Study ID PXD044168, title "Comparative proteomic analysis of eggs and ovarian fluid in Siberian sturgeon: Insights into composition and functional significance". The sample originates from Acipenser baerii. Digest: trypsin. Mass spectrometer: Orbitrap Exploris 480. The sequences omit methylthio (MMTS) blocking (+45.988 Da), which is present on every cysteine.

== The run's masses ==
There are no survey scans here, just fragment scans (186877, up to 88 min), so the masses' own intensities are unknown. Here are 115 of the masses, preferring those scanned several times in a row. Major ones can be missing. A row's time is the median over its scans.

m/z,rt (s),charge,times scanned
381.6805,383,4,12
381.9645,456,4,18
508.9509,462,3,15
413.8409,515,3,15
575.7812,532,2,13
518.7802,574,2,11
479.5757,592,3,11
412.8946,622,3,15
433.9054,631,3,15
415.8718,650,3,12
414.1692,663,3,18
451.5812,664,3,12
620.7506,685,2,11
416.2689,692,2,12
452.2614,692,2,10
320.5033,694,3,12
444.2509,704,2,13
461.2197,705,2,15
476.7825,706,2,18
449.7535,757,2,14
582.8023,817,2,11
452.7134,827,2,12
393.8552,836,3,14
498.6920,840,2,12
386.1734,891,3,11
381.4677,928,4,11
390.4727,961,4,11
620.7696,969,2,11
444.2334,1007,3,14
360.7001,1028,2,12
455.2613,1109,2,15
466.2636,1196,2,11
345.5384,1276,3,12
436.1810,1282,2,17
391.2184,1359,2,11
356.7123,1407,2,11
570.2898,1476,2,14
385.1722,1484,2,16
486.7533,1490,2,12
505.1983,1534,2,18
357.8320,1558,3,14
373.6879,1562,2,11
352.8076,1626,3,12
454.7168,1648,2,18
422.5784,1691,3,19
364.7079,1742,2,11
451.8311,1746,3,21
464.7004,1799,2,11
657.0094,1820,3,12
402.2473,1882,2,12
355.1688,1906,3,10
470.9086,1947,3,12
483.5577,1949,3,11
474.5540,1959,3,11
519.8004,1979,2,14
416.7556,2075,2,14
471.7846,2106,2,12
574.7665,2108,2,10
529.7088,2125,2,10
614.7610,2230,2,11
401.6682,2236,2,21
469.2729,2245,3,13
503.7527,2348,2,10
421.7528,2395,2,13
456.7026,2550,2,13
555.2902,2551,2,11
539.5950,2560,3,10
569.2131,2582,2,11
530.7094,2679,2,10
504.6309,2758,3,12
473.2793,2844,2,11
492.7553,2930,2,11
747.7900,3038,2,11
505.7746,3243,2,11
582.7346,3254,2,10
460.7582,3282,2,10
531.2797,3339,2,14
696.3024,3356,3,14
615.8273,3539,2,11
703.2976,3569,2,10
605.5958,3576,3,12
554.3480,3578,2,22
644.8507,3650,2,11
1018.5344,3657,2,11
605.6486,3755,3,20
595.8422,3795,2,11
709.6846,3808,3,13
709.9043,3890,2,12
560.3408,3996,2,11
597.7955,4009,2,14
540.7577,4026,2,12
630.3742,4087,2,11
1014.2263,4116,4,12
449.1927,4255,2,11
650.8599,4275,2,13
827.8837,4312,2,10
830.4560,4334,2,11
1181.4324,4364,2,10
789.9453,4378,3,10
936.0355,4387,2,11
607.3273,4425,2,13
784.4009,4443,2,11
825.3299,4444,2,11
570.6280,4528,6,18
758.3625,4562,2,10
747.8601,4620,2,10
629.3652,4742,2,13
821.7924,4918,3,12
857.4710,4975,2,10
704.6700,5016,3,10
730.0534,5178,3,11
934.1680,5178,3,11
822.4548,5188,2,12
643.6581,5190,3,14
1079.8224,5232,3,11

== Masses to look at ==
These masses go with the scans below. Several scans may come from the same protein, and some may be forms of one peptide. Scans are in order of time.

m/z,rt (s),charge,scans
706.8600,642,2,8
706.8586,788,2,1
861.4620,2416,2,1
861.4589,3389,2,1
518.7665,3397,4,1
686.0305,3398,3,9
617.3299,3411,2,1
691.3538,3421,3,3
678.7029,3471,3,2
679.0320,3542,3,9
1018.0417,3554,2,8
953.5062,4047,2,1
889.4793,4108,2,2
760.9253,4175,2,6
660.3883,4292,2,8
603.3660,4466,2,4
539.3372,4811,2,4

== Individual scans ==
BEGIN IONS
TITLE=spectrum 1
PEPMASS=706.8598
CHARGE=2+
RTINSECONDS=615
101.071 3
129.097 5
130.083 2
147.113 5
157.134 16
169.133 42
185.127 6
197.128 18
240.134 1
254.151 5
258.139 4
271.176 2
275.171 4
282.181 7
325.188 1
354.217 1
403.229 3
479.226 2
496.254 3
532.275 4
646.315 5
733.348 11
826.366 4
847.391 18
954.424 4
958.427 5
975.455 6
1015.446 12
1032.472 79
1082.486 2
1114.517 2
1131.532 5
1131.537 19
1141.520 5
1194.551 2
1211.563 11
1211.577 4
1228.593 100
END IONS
Marked peaks:
y1 +K: 147.113
y2 +Q: 275.171
y3 +Q: 403.229
y4 +E: 532.275
y5 +N: 646.315
y6 +S: 733.348
y7 +N: 847.391
y8 +Q: 975.455
y9 +G: 1032.472
y10 +V: 1131.537
y11 +P: 1228.593
b2 +AL: 185.127
b3 +P: 282.181
y8-NH3: 958.427
y8-H2O²⁺: 479.226
y9-NH3: 1015.446
y10-NH3: 1114.517
y11-NH3: 1211.563
a2: 157.134
internal PV-CO: 169.133
internal PV: 197.128
internal PVG: 254.151
internal PVGQN: 496.254
immonium Q: 101.071
Candidate: ALPVGQNSNEQQK [0.99]

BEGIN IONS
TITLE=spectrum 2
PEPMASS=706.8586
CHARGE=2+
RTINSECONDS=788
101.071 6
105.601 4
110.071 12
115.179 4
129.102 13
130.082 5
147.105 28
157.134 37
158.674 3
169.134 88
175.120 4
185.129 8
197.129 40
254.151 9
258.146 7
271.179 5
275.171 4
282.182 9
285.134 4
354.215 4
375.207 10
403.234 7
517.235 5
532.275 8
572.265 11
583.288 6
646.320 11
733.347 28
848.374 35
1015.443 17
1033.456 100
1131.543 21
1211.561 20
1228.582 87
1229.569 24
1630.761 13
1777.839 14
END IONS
Same precursor as scan 1, but 3 min later. Shared peaks include that scan's b3, y2, y3, y4, y5, y6, y10 and y11.
Marked peaks:
y2 +QK: 275.171
y3 +Q: 403.234
y4 +E: 532.275
y5 +N: 646.320
y6 +S: 733.347
y10: 1131.543
y11 +P: 1228.582
b2 +AL: 185.129
b3 +P: 282.182
y1-H2O: 129.102
y2-NH3: 258.146
y9-NH3: 1015.443
y11-NH3: 1211.561
a2: 157.134
internal PVG: 254.151
internal PVGQNS: 583.288
immonium Q: 101.071
Candidate: ALPVGQNSNEQQK [0.99]

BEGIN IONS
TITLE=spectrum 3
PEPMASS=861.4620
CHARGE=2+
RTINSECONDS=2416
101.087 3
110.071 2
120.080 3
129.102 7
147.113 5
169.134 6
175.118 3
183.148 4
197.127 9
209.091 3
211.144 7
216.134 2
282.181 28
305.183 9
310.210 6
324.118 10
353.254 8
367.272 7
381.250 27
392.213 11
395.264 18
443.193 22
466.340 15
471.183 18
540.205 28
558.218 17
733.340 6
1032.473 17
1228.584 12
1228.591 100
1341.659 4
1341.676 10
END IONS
Against scan 1, this peptide measures about 309.20 Da heavier. The peaks in common include that scan's y1, y6, y9 and y11.
Marked peaks:
y1 +K: 147.113
y6: 733.340
y9 +GQN: 1032.473
y11 +PV: 1228.591
y12 +L: 1341.676
b2 +VP: 197.127
b3 +L: 310.210
b4 +A: 381.250
y1-H2O: 129.102
a2: 169.134
a4: 353.254
internal PL-CO: 183.148
internal PL: 211.144
internal PLA: 282.181
internal PLAL: 395.264
Candidate: VPLALPVGQNSNEQQK [0.90]

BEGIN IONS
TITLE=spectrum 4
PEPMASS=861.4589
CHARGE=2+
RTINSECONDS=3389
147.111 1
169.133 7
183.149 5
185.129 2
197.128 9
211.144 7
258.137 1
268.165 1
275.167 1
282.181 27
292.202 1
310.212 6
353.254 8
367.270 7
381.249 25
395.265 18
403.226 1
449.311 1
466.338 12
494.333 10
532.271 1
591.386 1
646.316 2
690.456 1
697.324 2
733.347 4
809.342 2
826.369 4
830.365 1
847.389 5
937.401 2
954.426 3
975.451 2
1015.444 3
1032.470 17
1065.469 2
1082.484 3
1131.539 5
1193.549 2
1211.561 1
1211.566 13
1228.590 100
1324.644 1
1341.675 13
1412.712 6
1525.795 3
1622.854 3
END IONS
The same precursor as scan 3, but 16 min later. The peaks in common include that scan's b2, b3, b4, y1, y6, y9, y11 and y12.
Marked peaks:
y1 +K: 147.111
y3 +QQ: 403.226
y4 +E: 532.271
y5 +N: 646.316
y6 +S: 733.347
y7 +N: 847.389
y8 +Q: 975.451
y9 +G: 1032.470
y10 +V: 1131.539
y11 +P: 1228.590
y12 +L: 1341.675
y13 +A: 1412.712
y14 +L: 1525.795
y15 +P: 1622.854
b2 +VP: 197.128
b3 +L: 310.212
b4 +A: 381.249
b5 +L: 494.333
b6 +P: 591.386
b7 +V: 690.456
y7-NH3: 830.365
y9-NH3: 1015.444
y11-NH3: 1211.566
y12-NH3: 1324.644
b3-H2O: 292.202
a2: 169.133
a4: 353.254
a5: 466.338
internal PL-CO: 183.149
internal LA: 185.129
internal PL: 211.144
internal PLA: 282.181
internal PLAL: 395.265
Candidate: VPLALPVGQNSNEQQK [0.99]

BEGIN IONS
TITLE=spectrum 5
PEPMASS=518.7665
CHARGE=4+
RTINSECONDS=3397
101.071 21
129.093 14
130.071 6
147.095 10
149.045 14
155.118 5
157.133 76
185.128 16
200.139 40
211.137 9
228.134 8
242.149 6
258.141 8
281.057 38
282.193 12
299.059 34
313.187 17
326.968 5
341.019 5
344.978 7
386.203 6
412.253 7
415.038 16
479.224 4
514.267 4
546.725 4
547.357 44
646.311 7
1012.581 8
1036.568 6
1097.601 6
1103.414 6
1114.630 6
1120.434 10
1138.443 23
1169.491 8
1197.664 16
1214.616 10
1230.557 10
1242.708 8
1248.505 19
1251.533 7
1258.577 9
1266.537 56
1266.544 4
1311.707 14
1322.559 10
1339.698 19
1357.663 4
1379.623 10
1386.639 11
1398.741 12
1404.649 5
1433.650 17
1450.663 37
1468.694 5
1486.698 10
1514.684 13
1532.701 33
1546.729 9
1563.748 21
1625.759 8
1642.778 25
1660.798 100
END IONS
Marked peaks: no assignments
Candidate: unassigned

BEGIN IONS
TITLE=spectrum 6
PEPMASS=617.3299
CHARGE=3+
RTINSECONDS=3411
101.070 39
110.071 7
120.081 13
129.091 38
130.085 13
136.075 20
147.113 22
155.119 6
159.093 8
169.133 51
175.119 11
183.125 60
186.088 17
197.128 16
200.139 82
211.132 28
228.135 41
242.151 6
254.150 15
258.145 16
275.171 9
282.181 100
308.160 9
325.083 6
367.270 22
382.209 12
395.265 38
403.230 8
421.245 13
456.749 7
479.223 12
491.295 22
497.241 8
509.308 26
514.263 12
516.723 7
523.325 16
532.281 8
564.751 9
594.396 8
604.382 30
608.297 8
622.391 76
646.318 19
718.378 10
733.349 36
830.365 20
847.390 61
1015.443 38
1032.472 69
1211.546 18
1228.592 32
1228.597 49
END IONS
Against scan 3, the neutral mass is about 128.06 Da heavier. Shared peaks include scan 3's y1, y6, y9 and y11. Shifted by that mass: that scan's b4 to 509.308 (b5 here).
Marked peaks:
y1 +K: 147.113
y2 +Q: 275.171
y3 +Q: 403.230
y5 +NE: 646.318
y6 +S: 733.349
y7 +N: 847.390
y9 +GQ: 1032.472
y11 +PV: 1228.592
b2 +QV: 228.135
b5 +PLA: 509.308
b6 +L: 622.391
y1-NH3: 130.085
y2-NH3: 258.145
y4-H2O: 514.263
y7-NH3: 830.365
y8-H2O²⁺: 479.223
y9-NH3: 1015.443
b3-NH3: 308.160
b4-NH3: 421.245
b5-H2O: 491.295
b6-H2O: 604.382
a1: 101.070
a2: 200.139
a6: 594.396
internal VP-CO: 169.133
internal GQ: 186.088
internal VP: 197.128
internal PVG: 254.150
internal PLA: 282.181
internal PVGQ: 382.209
internal PLAL: 395.265
Candidate: QVPLALPVGQNSNEQQK [0.99]

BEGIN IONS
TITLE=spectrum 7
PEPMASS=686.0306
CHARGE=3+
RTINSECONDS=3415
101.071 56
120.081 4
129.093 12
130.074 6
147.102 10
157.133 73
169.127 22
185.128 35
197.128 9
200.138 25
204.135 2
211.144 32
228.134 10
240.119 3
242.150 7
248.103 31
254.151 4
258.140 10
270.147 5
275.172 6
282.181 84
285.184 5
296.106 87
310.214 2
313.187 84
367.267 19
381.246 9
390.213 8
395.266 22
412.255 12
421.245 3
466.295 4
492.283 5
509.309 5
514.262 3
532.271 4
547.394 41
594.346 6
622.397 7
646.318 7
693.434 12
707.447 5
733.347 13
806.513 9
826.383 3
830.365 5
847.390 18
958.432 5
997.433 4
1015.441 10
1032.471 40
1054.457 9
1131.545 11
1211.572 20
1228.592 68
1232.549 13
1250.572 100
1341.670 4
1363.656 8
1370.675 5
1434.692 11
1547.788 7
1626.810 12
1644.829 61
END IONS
Marked peaks: no assignments
Candidate: no peptide assigned

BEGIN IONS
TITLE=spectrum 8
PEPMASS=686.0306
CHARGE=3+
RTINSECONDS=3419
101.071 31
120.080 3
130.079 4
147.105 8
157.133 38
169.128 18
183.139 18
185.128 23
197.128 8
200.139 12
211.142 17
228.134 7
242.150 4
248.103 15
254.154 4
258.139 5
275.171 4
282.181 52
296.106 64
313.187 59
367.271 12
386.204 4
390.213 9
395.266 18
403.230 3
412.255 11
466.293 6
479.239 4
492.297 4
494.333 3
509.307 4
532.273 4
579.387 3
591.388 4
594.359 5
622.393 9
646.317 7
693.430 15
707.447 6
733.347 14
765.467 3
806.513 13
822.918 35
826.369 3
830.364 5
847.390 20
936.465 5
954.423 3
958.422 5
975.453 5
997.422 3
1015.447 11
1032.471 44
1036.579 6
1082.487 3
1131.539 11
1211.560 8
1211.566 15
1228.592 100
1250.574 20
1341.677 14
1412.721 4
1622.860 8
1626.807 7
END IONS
Marked peaks: no assignments
Candidate: no peptide assigned

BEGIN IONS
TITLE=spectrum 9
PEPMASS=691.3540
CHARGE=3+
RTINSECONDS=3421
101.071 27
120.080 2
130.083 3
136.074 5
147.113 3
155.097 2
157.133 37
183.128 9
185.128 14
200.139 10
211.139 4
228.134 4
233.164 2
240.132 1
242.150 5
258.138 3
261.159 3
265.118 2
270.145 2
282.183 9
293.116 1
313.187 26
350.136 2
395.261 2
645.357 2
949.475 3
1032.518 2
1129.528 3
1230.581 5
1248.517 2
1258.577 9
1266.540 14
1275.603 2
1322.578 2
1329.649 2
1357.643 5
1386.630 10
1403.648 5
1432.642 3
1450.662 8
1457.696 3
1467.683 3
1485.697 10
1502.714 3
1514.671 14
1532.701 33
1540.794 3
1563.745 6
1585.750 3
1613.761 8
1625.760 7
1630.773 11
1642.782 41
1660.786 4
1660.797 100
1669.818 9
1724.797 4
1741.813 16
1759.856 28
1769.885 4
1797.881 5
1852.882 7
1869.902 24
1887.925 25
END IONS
Compared with scan 1, the neutral mass is about 659.34 Da heavier. Shared peaks include scan 1's b2 and y1. Shifted by that mass: scan 1's y11 to 1887.925 (y17 here).
Marked peaks:
y1 +K: 147.113
y11: 1266.540
y13 +AL: 1450.662
y14 +L: 1563.745
y15 +P: 1660.797
y16 +V: 1759.856
y17 +Q: 1887.925
b2 +AI: 185.128
b3 +Q: 313.187
b16: 1669.818
b17 +Q: 1797.881
y11-H2O: 1248.517
y13-H2O: 1432.642
y15-H2O: 1642.782
y17-H2O: 1869.902
a2: 157.133
a17: 1769.885
internal QV-CO: 200.139
internal QV: 228.134
internal IQ: 242.150
internal PLA: 282.183
immonium Q: 101.071
Candidate: AIQVPLALPVGQNSNEQQK + a calcium ion in place of two protons (+37.947 Da) (site open) [0.90]

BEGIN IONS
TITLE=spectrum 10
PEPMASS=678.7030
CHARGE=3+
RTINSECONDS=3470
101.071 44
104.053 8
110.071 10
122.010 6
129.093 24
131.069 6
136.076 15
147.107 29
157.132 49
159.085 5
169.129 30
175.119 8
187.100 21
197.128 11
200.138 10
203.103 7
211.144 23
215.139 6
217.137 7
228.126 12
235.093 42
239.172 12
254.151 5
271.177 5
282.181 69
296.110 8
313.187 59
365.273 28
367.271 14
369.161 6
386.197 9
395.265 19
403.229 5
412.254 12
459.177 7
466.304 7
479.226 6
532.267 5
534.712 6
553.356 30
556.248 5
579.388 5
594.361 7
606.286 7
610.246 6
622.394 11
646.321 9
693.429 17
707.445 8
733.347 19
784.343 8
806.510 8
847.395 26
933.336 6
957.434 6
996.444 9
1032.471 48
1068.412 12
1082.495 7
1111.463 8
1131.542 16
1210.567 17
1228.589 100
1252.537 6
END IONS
Relative to scan 6, this peptide measures about 184.12 Da heavier. Recurring here: scan 6's y3, y5, y6, y7, y9 and y11. Shifted by that mass: that scan's b2 to 412.254 (b4 here), b5 to 693.429 (b7 here), b6 to 806.510 (b8 here).
Marked peaks:
y3 +QQK: 403.229
y4 +E: 532.267
y5 +N: 646.321
y6 +S: 733.347
y7 +N: 847.395
y9 +GQ: 1032.471
y10 +V: 1131.542
y11 +P: 1228.589
b3 +AIQ: 313.187
b4 +V: 412.254
b6 +PL: 622.394
b7 +A: 693.429
b8 +L: 806.510
y3-NH3: 386.197
y8-H2O: 957.434
y8-H2O²⁺: 479.226
y11-H2O: 1210.567
y11-NH3²⁺: 606.286
a2: 157.132
internal VP: 197.128
internal PL: 211.144
internal PVG: 254.151
internal PLA: 282.181
internal PLAL: 395.265
immonium Q: 101.071
Candidate: AIQVPLALPVGQNSNEQQK [0.99]

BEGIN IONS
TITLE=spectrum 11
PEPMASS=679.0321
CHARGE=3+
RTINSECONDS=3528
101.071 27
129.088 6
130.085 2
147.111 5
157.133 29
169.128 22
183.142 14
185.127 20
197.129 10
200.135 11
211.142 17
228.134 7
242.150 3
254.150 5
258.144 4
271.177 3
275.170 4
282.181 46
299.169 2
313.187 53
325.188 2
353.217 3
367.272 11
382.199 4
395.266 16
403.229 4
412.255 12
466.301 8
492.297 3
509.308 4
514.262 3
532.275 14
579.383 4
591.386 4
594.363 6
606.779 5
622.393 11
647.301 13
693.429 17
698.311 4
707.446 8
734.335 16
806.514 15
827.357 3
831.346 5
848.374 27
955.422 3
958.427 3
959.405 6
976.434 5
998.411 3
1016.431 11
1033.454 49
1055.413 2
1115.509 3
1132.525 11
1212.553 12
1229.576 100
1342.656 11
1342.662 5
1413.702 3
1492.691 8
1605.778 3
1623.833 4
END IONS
Against scan 10, this peptide measures about 0.99 Da heavier. Recurring here: scan 10's b3, b4, b6, b7, b8, y3 and y4. Moved by the same mass: scan 10's y5 to 647.301, y6 to 734.335, y7 to 848.374, y9 to 1033.454, y10 to 1132.525.
Marked peaks:
y1 +K: 147.111
y2 +Q: 275.170
y3 +Q: 403.229
y4 +E: 532.275
y5 +N[Deamidated]: 647.301
y6 +S: 734.335
y7 +N: 848.374
y8 +Q: 976.434
y9 +G: 1033.454
y10 +V: 1132.525
y11 +P: 1229.576
y12 +L: 1342.662
y13 +A: 1413.702
y15 +PL: 1623.833
b2 +AI: 185.127
b3 +Q: 313.187
b4 +V: 412.255
b5 +P: 509.308
b6 +L: 622.393
b7 +A: 693.429
b8 +L: 806.514
y1-NH3: 130.085
y2-NH3: 258.144
y4-H2O: 514.262
y7-NH3: 831.346
y8-H2O: 958.427
y8-NH3: 959.405
y9-NH3: 1016.431
y11-NH3: 1212.553
y11-NH3²⁺: 606.779
a2: 157.133
internal VP: 197.129
internal PL: 211.142
internal QV: 228.134
internal IQ: 242.150
internal PVG: 254.150
internal PLA: 282.181
internal QVP: 325.188
internal PLAL: 395.266
internal PLALPV: 591.386
immonium Q: 101.071
Candidate: AIQVPLALPVGQNSN[Deamidated]EQQK [0.99]

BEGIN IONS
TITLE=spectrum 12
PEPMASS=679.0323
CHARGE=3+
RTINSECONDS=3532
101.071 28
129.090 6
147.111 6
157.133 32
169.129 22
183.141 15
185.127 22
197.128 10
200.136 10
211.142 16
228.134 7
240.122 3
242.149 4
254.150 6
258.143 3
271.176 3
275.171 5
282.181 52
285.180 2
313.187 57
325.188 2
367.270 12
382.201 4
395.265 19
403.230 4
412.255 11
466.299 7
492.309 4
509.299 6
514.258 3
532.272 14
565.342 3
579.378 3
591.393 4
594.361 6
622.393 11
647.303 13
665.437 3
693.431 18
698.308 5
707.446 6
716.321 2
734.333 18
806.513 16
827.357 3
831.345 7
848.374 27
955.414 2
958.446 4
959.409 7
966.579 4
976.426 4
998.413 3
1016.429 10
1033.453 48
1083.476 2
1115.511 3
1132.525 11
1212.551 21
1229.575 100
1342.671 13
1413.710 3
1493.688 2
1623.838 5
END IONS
Same precursor as scan 11 and at about the same time. Recurring here: that scan's y7, y8, y9, y10, y11, y12, y13 and y15.
Marked peaks:
y1 +K: 147.111
y2 +Q: 275.171
y3 +Q: 403.230
y4 +E: 532.272
y5 +N[Deamidated]: 647.303
y6 +S: 734.333
y7 +N: 848.374
y8 +Q: 976.426
y9 +G: 1033.453
y10 +V: 1132.525
y11 +P: 1229.575
y12 +L: 1342.671
y13 +A: 1413.710
y15 +PL: 1623.838
b2 +AI: 185.127
b3 +Q: 313.187
b4 +V: 412.255
b6 +PL: 622.393
b7 +A: 693.431
b8 +L: 806.513
y2-NH3: 258.143
y4-H2O: 514.258
y6-H2O: 716.321
y7-NH3: 831.345
y8-NH3: 959.409
y9-NH3: 1016.429
y11-NH3: 1212.551
a2: 157.133
a7: 665.437
internal VP: 197.128
internal PL: 211.142
internal QV: 228.134
internal IQ: 242.149
internal PVG: 254.150
internal PLA: 282.181
internal QVP: 325.188
internal PLAL: 395.265
immonium Q: 101.071
Candidate: AIQVPLALPVGQNSN[Deamidated]EQQK [0.99]

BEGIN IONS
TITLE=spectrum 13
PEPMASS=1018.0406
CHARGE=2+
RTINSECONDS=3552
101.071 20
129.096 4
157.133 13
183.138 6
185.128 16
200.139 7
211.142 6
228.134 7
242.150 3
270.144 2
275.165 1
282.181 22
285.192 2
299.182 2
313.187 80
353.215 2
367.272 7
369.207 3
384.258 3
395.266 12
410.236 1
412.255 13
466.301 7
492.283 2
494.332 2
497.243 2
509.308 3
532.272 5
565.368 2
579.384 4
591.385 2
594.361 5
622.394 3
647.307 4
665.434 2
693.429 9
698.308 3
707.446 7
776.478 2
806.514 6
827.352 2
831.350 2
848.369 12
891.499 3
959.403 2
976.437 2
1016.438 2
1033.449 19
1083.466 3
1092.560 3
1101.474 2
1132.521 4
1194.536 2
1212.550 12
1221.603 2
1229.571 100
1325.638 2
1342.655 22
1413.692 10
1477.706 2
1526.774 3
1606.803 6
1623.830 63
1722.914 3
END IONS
Same neutral mass as scan 11, in a different charge state and at about the same time. The peaks in common include scan 11's y7, y8, y9, y10, y11, y12, y13 and y15.
Marked peaks:
y4: 532.272
y5 +N[Deamidated]: 647.307
y7 +NS: 848.369
y8 +Q: 976.437
y9 +G: 1033.449
y10 +V: 1132.521
y11 +P: 1229.571
y12 +L: 1342.655
y13 +A: 1413.692
y14 +L: 1526.774
y15 +P: 1623.830
y16 +V: 1722.914
b2 +AI: 185.128
b3 +Q: 313.187
b4 +V: 412.255
b5 +P: 509.308
b6 +L: 622.394
b7 +A: 693.429
b8 +L: 806.514
y7-NH3: 831.350
y8-NH3: 959.403
y9-NH3: 1016.438
y11-NH3: 1212.550
y12-NH3: 1325.638
y15-NH3: 1606.803
b5-NH3: 492.283
a2: 157.133
a3: 285.192
a4: 384.258
a7: 665.434
internal QV-CO: 200.139
internal PL: 211.142
internal QV: 228.134
internal IQ: 242.150
internal PLA: 282.181
internal PLAL: 395.266
internal PLALPV: 591.385
immonium Q: 101.071
Candidate: AIQVPLALPVGQNSN[Deamidated]EQQK [0.95]

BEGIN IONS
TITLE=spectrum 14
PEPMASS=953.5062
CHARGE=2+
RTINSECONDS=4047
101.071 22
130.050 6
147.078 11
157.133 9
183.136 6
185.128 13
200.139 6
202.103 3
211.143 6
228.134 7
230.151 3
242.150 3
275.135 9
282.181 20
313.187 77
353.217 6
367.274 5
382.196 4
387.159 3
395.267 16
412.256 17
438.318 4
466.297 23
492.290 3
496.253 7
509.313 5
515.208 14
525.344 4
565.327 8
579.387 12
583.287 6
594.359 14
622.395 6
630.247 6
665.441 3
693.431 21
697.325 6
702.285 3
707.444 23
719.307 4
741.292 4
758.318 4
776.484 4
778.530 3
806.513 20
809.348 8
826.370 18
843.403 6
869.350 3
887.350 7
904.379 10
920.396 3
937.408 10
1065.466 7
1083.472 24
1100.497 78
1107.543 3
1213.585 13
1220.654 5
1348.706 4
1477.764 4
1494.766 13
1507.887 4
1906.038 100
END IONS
Against scan 10, the neutral mass is about 128.09 Da lighter. The peaks in common include that scan's b3, b4, b6, b7 and b8. Moved by the same mass: that scan's y3 to 275.135 (y2 here), y7 to 719.307 (y6 here), y9 to 904.379 (y8 here), y11 to 1100.497 (y10 here).
Marked peaks:
y1 +Q: 147.078
y2 +Q: 275.135
y6: 719.307
y8 +GQ: 904.379
y10 +PV: 1100.497
y11 +L: 1213.585
y14 +PLA: 1494.766
b2 +AI: 185.128
b3 +Q: 313.187
b4 +V: 412.256
b5 +P: 509.313
b6 +L: 622.395
b7 +A: 693.431
b8 +L: 806.513
y1-NH3: 130.050
y8-NH3: 887.350
y10-NH3: 1083.472
b5-NH3: 492.290
a2: 157.133
a7: 665.441
internal QV-CO: 200.139
internal PL: 211.143
internal QV: 228.134
internal IQ: 242.150
internal PLA: 282.181
internal PLAL: 395.267
internal PVGQN: 496.253
internal PVGQNS: 583.287
immonium Q: 101.071
Candidate: AIQVPLALPVGQNSNEQQ [0.99]

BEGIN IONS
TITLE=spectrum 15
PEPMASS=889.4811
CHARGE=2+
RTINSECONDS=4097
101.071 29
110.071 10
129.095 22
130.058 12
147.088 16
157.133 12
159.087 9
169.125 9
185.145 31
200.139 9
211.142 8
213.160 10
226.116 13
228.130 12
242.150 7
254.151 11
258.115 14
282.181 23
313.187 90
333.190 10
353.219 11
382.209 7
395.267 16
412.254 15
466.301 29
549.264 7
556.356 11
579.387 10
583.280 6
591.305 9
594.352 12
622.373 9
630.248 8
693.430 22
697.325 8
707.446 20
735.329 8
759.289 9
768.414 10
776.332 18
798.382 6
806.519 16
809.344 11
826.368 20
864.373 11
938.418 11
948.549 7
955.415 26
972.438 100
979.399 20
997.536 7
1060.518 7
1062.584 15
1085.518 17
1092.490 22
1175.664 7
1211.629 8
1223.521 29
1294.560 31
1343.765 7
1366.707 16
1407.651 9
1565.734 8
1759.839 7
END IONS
Relative to scan 14, this peptide measures about 128.05 Da lighter. Shared peaks include scan 14's b3, b4, b7 and b8. Moved by the same mass: scan 14's y8 to 776.332 (y7 here), y10 to 972.438 (y9 here), y11 to 1085.518 (y10 here), y14 to 1366.707 (y13 here).
Marked peaks:
y7: 776.332
y9 +PV: 972.438
y10 +L: 1085.518
y13 +PLA: 1366.707
b3 +AIQ: 313.187
b4 +V: 412.254
b7 +PLA: 693.430
b8 +L: 806.519
y7-NH3: 759.289
y9-NH3: 955.415
a2: 157.133
internal PVG: 254.151
internal PLA: 282.181
internal PVGQ: 382.209
internal PLAL: 395.267
internal PVGQNS: 583.280
immonium Q: 101.071
Candidate: AIQVPLALPVGQNSNEQ [0.70]

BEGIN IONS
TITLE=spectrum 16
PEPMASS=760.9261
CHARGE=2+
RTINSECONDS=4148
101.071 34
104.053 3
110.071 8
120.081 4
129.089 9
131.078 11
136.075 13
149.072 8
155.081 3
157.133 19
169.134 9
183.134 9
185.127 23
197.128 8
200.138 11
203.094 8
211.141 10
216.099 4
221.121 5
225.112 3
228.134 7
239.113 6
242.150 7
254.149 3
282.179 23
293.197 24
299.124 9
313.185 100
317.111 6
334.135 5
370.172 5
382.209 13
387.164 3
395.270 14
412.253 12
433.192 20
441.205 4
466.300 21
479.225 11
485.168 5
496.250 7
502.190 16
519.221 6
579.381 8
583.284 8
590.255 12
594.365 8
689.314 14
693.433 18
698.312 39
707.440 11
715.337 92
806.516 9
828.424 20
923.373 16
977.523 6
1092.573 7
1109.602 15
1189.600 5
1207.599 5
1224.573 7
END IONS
Compared with scan 14, this peptide measures about 385.16 Da lighter. Recurring here: scan 14's b2, b3, b4, b7 and b8. Shifted by that mass: scan 14's y8 to 519.221 (y5 here), y10 to 715.337 (y7 here), y11 to 828.424 (y8 here), y14 to 1109.602 (y11 here).
Marked peaks:
y3 +NSN: 334.135
y5 +GQ: 519.221
y7 +PV: 715.337
y8 +L: 828.424
y11 +PLA: 1109.602
b2 +AI: 185.127
b3 +Q: 313.185
b4 +V: 412.253
b7 +PLA: 693.433
b8 +L: 806.516
y3-NH3: 317.111
y5-NH3: 502.190
y7-NH3: 698.312
y11-NH3: 1092.573
a2: 157.133
internal VP-CO: 169.134
internal VP: 197.128
internal QV-CO: 200.138
internal QV: 228.134
internal IQ: 242.150
internal PVG: 254.149
internal PLA: 282.179
internal PVGQ: 382.209
internal GQNS: 387.164
internal PVGQN: 496.250
internal PVGQNS: 583.284
immonium Q: 101.071
Candidate: AIQVPLALPVGQNSN [0.99]

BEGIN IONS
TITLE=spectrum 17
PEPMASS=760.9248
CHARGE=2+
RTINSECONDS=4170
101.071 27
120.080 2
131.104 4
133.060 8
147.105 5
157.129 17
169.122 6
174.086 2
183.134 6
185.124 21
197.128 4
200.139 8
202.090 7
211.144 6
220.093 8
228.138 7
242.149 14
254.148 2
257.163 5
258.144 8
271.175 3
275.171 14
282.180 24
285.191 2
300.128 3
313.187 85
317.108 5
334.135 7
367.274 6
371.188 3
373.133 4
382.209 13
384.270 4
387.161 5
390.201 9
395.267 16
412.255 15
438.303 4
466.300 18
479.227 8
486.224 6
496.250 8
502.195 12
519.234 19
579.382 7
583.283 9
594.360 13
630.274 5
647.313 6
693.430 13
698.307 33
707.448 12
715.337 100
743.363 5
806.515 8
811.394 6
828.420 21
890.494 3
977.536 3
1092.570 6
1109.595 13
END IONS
The same precursor as scan 16 and at about the same time. Shared peaks include scan 16's b3, b4, b7, b8, y3, y7, y8 and y11.
Marked peaks:
y1 +N: 133.060
y2 +S: 220.093
y3 +N: 334.135
y7: 715.337
y8 +L: 828.420
y11 +PLA: 1109.595
b3 +AIQ: 313.187
b4 +V: 412.255
b7 +PLA: 693.430
b8 +L: 806.515
y3-NH3: 317.108
y7-NH3: 698.307
y8-NH3: 811.394
y11-NH3: 1092.570
a3: 285.191
internal VP: 197.128
internal PL: 211.144
internal IQ: 242.149
internal PVG: 254.148
internal PLA: 282.180
internal GQN: 300.128
internal PVGQ: 382.209
internal GQNS: 387.161
internal PLAL: 395.267
internal PVGQN: 496.250
internal PVGQNS: 583.283
immonium Q: 101.071
Candidate: AIQVPLALPVGQNSN [0.99]

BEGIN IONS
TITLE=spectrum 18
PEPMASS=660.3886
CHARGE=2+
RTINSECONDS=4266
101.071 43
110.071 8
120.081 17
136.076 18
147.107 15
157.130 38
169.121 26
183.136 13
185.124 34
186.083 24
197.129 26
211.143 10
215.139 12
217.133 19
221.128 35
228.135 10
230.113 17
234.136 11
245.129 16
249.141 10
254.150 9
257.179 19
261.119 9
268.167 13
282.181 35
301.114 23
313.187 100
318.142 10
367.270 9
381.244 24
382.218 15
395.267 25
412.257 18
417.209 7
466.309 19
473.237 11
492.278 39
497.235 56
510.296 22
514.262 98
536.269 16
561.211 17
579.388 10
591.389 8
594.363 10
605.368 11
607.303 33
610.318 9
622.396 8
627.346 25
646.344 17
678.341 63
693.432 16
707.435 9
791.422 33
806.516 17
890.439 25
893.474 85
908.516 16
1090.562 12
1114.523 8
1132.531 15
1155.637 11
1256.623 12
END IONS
Compared with scan 17, the neutral mass is about 201.07 Da lighter. Recurring here: scan 17's b3, b4, b7 and b8. Shifted by that mass: scan 17's y7 to 514.262 (y5 here), y8 to 627.346 (y6 here), y11 to 908.516 (y9 here).
Marked peaks:
y2 +QN: 261.119
y3 +G: 318.142
y4 +V: 417.209
y5 +P: 514.262
y6 +L: 627.346
y9 +PLA: 908.516
b3 +AIQ: 313.187
b4 +V: 412.257
b6 +PL: 622.396
b7 +A: 693.432
b8 +L: 806.516
y3-NH3: 301.114
y5-NH3: 497.235
y6-NH3: 610.318
b5-NH3: 492.278
b6-NH3: 605.368
internal PVG: 254.150
internal PLA: 282.181
internal PLAL: 395.267
internal PLALPV: 591.389
immonium Q: 101.071
Candidate: AIQVPLALPVGQN [0.99]

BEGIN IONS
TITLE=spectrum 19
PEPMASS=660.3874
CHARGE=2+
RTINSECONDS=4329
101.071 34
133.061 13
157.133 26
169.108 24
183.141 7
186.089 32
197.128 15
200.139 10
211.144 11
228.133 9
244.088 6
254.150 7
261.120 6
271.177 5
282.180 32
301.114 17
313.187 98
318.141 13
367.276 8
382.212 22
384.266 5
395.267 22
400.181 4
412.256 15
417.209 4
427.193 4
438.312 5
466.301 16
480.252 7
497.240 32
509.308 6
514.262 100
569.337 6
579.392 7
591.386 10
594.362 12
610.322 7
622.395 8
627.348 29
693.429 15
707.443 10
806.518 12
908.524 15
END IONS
Same precursor as scan 18. Recurring here: that scan's b7, b8, y2, y3, y4, y5, y6 and y9.
Marked peaks:
y1 +N: 133.061
y2 +Q: 261.120
y3 +G: 318.141
y4 +V: 417.209
y5 +P: 514.262
y6 +L: 627.348
y9 +PLA: 908.524
b3 +AIQ: 313.187
b4 +V: 412.256
b5 +P: 509.308
b6 +L: 622.395
b7 +A: 693.429
b8 +L: 806.518
y3-NH3: 301.114
y4-NH3: 400.181
y5-NH3: 497.240
y6-NH3: 610.322
a2: 157.133
internal GQ: 186.089
internal VP: 197.128
internal QV-CO: 200.139
internal PL: 211.144
internal QV: 228.133
internal PVG: 254.150
internal PLA: 282.180
internal PLAL: 395.267
internal PLALPV: 591.386
immonium Q: 101.071
Candidate: AIQVPLALPVGQN [0.99]

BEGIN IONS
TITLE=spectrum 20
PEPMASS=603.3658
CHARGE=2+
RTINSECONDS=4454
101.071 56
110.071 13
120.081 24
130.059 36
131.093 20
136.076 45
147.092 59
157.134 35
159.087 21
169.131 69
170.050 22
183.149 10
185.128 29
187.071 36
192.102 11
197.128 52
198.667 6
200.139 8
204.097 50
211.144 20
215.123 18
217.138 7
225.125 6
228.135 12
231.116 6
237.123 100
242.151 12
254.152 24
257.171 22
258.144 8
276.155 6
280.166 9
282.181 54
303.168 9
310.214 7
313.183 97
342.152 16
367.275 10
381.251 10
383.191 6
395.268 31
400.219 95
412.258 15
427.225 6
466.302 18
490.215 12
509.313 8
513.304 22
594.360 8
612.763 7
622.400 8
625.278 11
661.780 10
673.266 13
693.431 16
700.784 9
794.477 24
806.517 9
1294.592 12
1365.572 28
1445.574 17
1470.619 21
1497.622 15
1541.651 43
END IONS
Against scan 19, this peptide measures about 114.04 Da lighter. Shared peaks include scan 19's b3, b4, b5, b6, b7 and b8. Moved by the same mass: scan 19's y3 to 204.097 (y2 here), y4 to 303.168 (y3 here), y5 to 400.219 (y4 here), y6 to 513.304 (y5 here), y9 to 794.477 (y8 here).
Marked peaks:
y2 +GQ: 204.097
y3 +V: 303.168
y4 +P: 400.219
y5 +L: 513.304
y8 +PLA: 794.477
b2 +AI: 185.128
b3 +Q: 313.183
b4 +V: 412.258
b5 +P: 509.313
b6 +L: 622.400
b7 +A: 693.431
b8 +L: 806.517
y2-NH3: 187.071
y4-NH3: 383.191
a2: 157.134
prec-H2O²⁺: 594.360
internal PVG: 254.152
internal PLA: 282.181
internal VPL: 310.214
internal VPLA: 381.251
internal PLAL: 395.268
immonium Q: 101.071
Candidate: AIQVPLALPVGQ [0.99]

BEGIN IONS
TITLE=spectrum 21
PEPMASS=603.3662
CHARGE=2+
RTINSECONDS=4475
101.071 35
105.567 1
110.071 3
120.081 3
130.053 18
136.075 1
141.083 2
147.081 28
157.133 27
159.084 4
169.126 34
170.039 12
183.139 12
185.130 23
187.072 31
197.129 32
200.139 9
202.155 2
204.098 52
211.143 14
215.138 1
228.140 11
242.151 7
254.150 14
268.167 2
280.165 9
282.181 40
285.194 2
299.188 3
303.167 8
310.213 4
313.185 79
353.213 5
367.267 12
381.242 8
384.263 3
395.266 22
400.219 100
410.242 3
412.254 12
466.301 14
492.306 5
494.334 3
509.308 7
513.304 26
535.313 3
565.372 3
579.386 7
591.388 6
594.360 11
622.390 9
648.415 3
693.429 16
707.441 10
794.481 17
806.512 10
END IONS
The same precursor as scan 20 and at about the same time. Shared peaks include that scan's b6, b7, b8, y2, y3, y4, y5 and y8.
Marked peaks:
y2 +GQ: 204.098
y3 +V: 303.167
y4 +P: 400.219
y5 +L: 513.304
y8 +PLA: 794.481
b2 +AI: 185.130
b3 +Q: 313.185
b4 +V: 412.254
b5 +P: 509.308
b6 +L: 622.390
b7 +A: 693.429
b8 +L: 806.512
y2-NH3: 187.072
a2: 157.133
a3: 285.194
a4: 384.263
prec-H2O²⁺: 594.360
internal VP: 197.129
internal PL: 211.143
internal IQ: 242.151
internal PVG: 254.150
internal PLA: 282.181
internal VPL: 310.213
internal PLAL: 395.266
internal PLALPV: 591.388
immonium Q: 101.071
Candidate: AIQVPLALPVGQ [0.99]

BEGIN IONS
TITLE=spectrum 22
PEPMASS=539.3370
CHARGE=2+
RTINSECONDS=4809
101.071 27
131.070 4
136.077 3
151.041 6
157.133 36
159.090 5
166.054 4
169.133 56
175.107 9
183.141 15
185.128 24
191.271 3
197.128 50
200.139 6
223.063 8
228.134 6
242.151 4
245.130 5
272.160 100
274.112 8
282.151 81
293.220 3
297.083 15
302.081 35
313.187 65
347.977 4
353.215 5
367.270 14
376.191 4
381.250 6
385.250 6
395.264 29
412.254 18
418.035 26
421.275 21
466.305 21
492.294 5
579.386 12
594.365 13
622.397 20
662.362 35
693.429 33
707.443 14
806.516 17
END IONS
Relative to scan 20, the neutral mass is about 128.06 Da lighter. The peaks in common include scan 20's b2, b3, b4, b6, b7 and b8. Shifted by that mass: scan 20's y3 to 175.107 (y2 here), y4 to 272.160 (y3 here).
Marked peaks:
y2 +VG: 175.107
y3 +P: 272.160
b2 +AI: 185.128
b3 +Q: 313.187
b4 +V: 412.254
b6 +PL: 622.397
b7 +A: 693.429
b8 +L: 806.516
a2: 157.133
internal VPLA: 381.250
internal PLAL: 395.264
immonium Q: 101.071
Candidate: AIQVPLALPVG [0.99]

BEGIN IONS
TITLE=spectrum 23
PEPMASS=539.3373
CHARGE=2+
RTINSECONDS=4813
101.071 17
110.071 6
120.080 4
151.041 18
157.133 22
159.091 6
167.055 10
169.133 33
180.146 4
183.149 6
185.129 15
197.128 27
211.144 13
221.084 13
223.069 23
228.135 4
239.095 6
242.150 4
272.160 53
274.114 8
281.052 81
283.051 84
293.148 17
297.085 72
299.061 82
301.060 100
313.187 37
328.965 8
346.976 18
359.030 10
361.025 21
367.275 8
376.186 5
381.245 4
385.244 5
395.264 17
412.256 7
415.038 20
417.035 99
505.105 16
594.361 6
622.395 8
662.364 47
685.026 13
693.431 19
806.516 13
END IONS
Same precursor as scan 22 and at about the same time. Shared peaks include scan 22's b2, b3, b4, b6, b7, b8 and y3.
Marked peaks:
y3 +PVG: 272.160
y4 +L: 385.244
b2 +AI: 185.129
b3 +Q: 313.187
b4 +V: 412.256
b6 +PL: 622.395
b7 +A: 693.431
b8 +L: 806.516
a2: 157.133
immonium Q: 101.071
Candidate: AIQVPLALPVG [0.99]

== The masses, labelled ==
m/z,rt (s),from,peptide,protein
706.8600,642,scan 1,ALPVGQNSNEQQK,Vitellogenin (A0A662YPP2)
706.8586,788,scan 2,ALPVGQNSNEQQK,Vitellogenin (A0A662YPP2)
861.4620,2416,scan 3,VPLALPVGQNSNEQQK,Vitellogenin (A0A662YPP2)
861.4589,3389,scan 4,VPLALPVGQNSNEQQK,Vitellogenin (A0A662YPP2)
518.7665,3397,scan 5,unknown,-
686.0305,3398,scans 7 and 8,unknown,-
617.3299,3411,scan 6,QVPLALPVGQNSNEQQK,Vitellogenin (A0A662YPP2)
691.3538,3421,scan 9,"AIQVPLALPVGQNSNEQQK and a calcium ion in place of two protons (+37.947 Da), position not fixed by the fragments",Vitellogenin (A0A662YPP2)
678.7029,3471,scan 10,AIQVPLALPVGQNSNEQQK,Vitellogenin (A0A662YPP2)
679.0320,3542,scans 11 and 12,AIQVPLALPVGQNSN[Deamidated]EQQK,Vitellogenin (A0A662YPP2)
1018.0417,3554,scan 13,AIQVPLALPVGQNSN[Deamidated]EQQK,Vitellogenin (A0A662YPP2)
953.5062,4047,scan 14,AIQVPLALPVGQNSNEQQ,Vitellogenin (A0A662YPP2)
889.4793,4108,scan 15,AIQVPLALPVGQNSNEQ (uncertain),"Vitellogenin (A0A662YPP2), if the peptide is right"
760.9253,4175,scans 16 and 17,AIQVPLALPVGQNSN,Vitellogenin (A0A662YPP2)
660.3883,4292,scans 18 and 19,AIQVPLALPVGQN,Vitellogenin (A0A662YPP2)
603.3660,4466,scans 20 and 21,AIQVPLALPVGQ,Vitellogenin (A0A662YPP2)
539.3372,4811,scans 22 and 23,AIQVPLALPVG,Vitellogenin (A0A662YPP2)

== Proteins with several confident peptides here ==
- Scans 1, 2, 3, 4, 6, 9, 10, 11, 12, 13, 14, 16, 17, 18, 19, 20, 21, 22 and 23: 9 peptides of Vitellogenin (EOD39_12989, A0A662YPP2, Acipenser ruthenus). These scans cover residues 1327-1345 of its 1635 residues. Scan 15 may belong here too.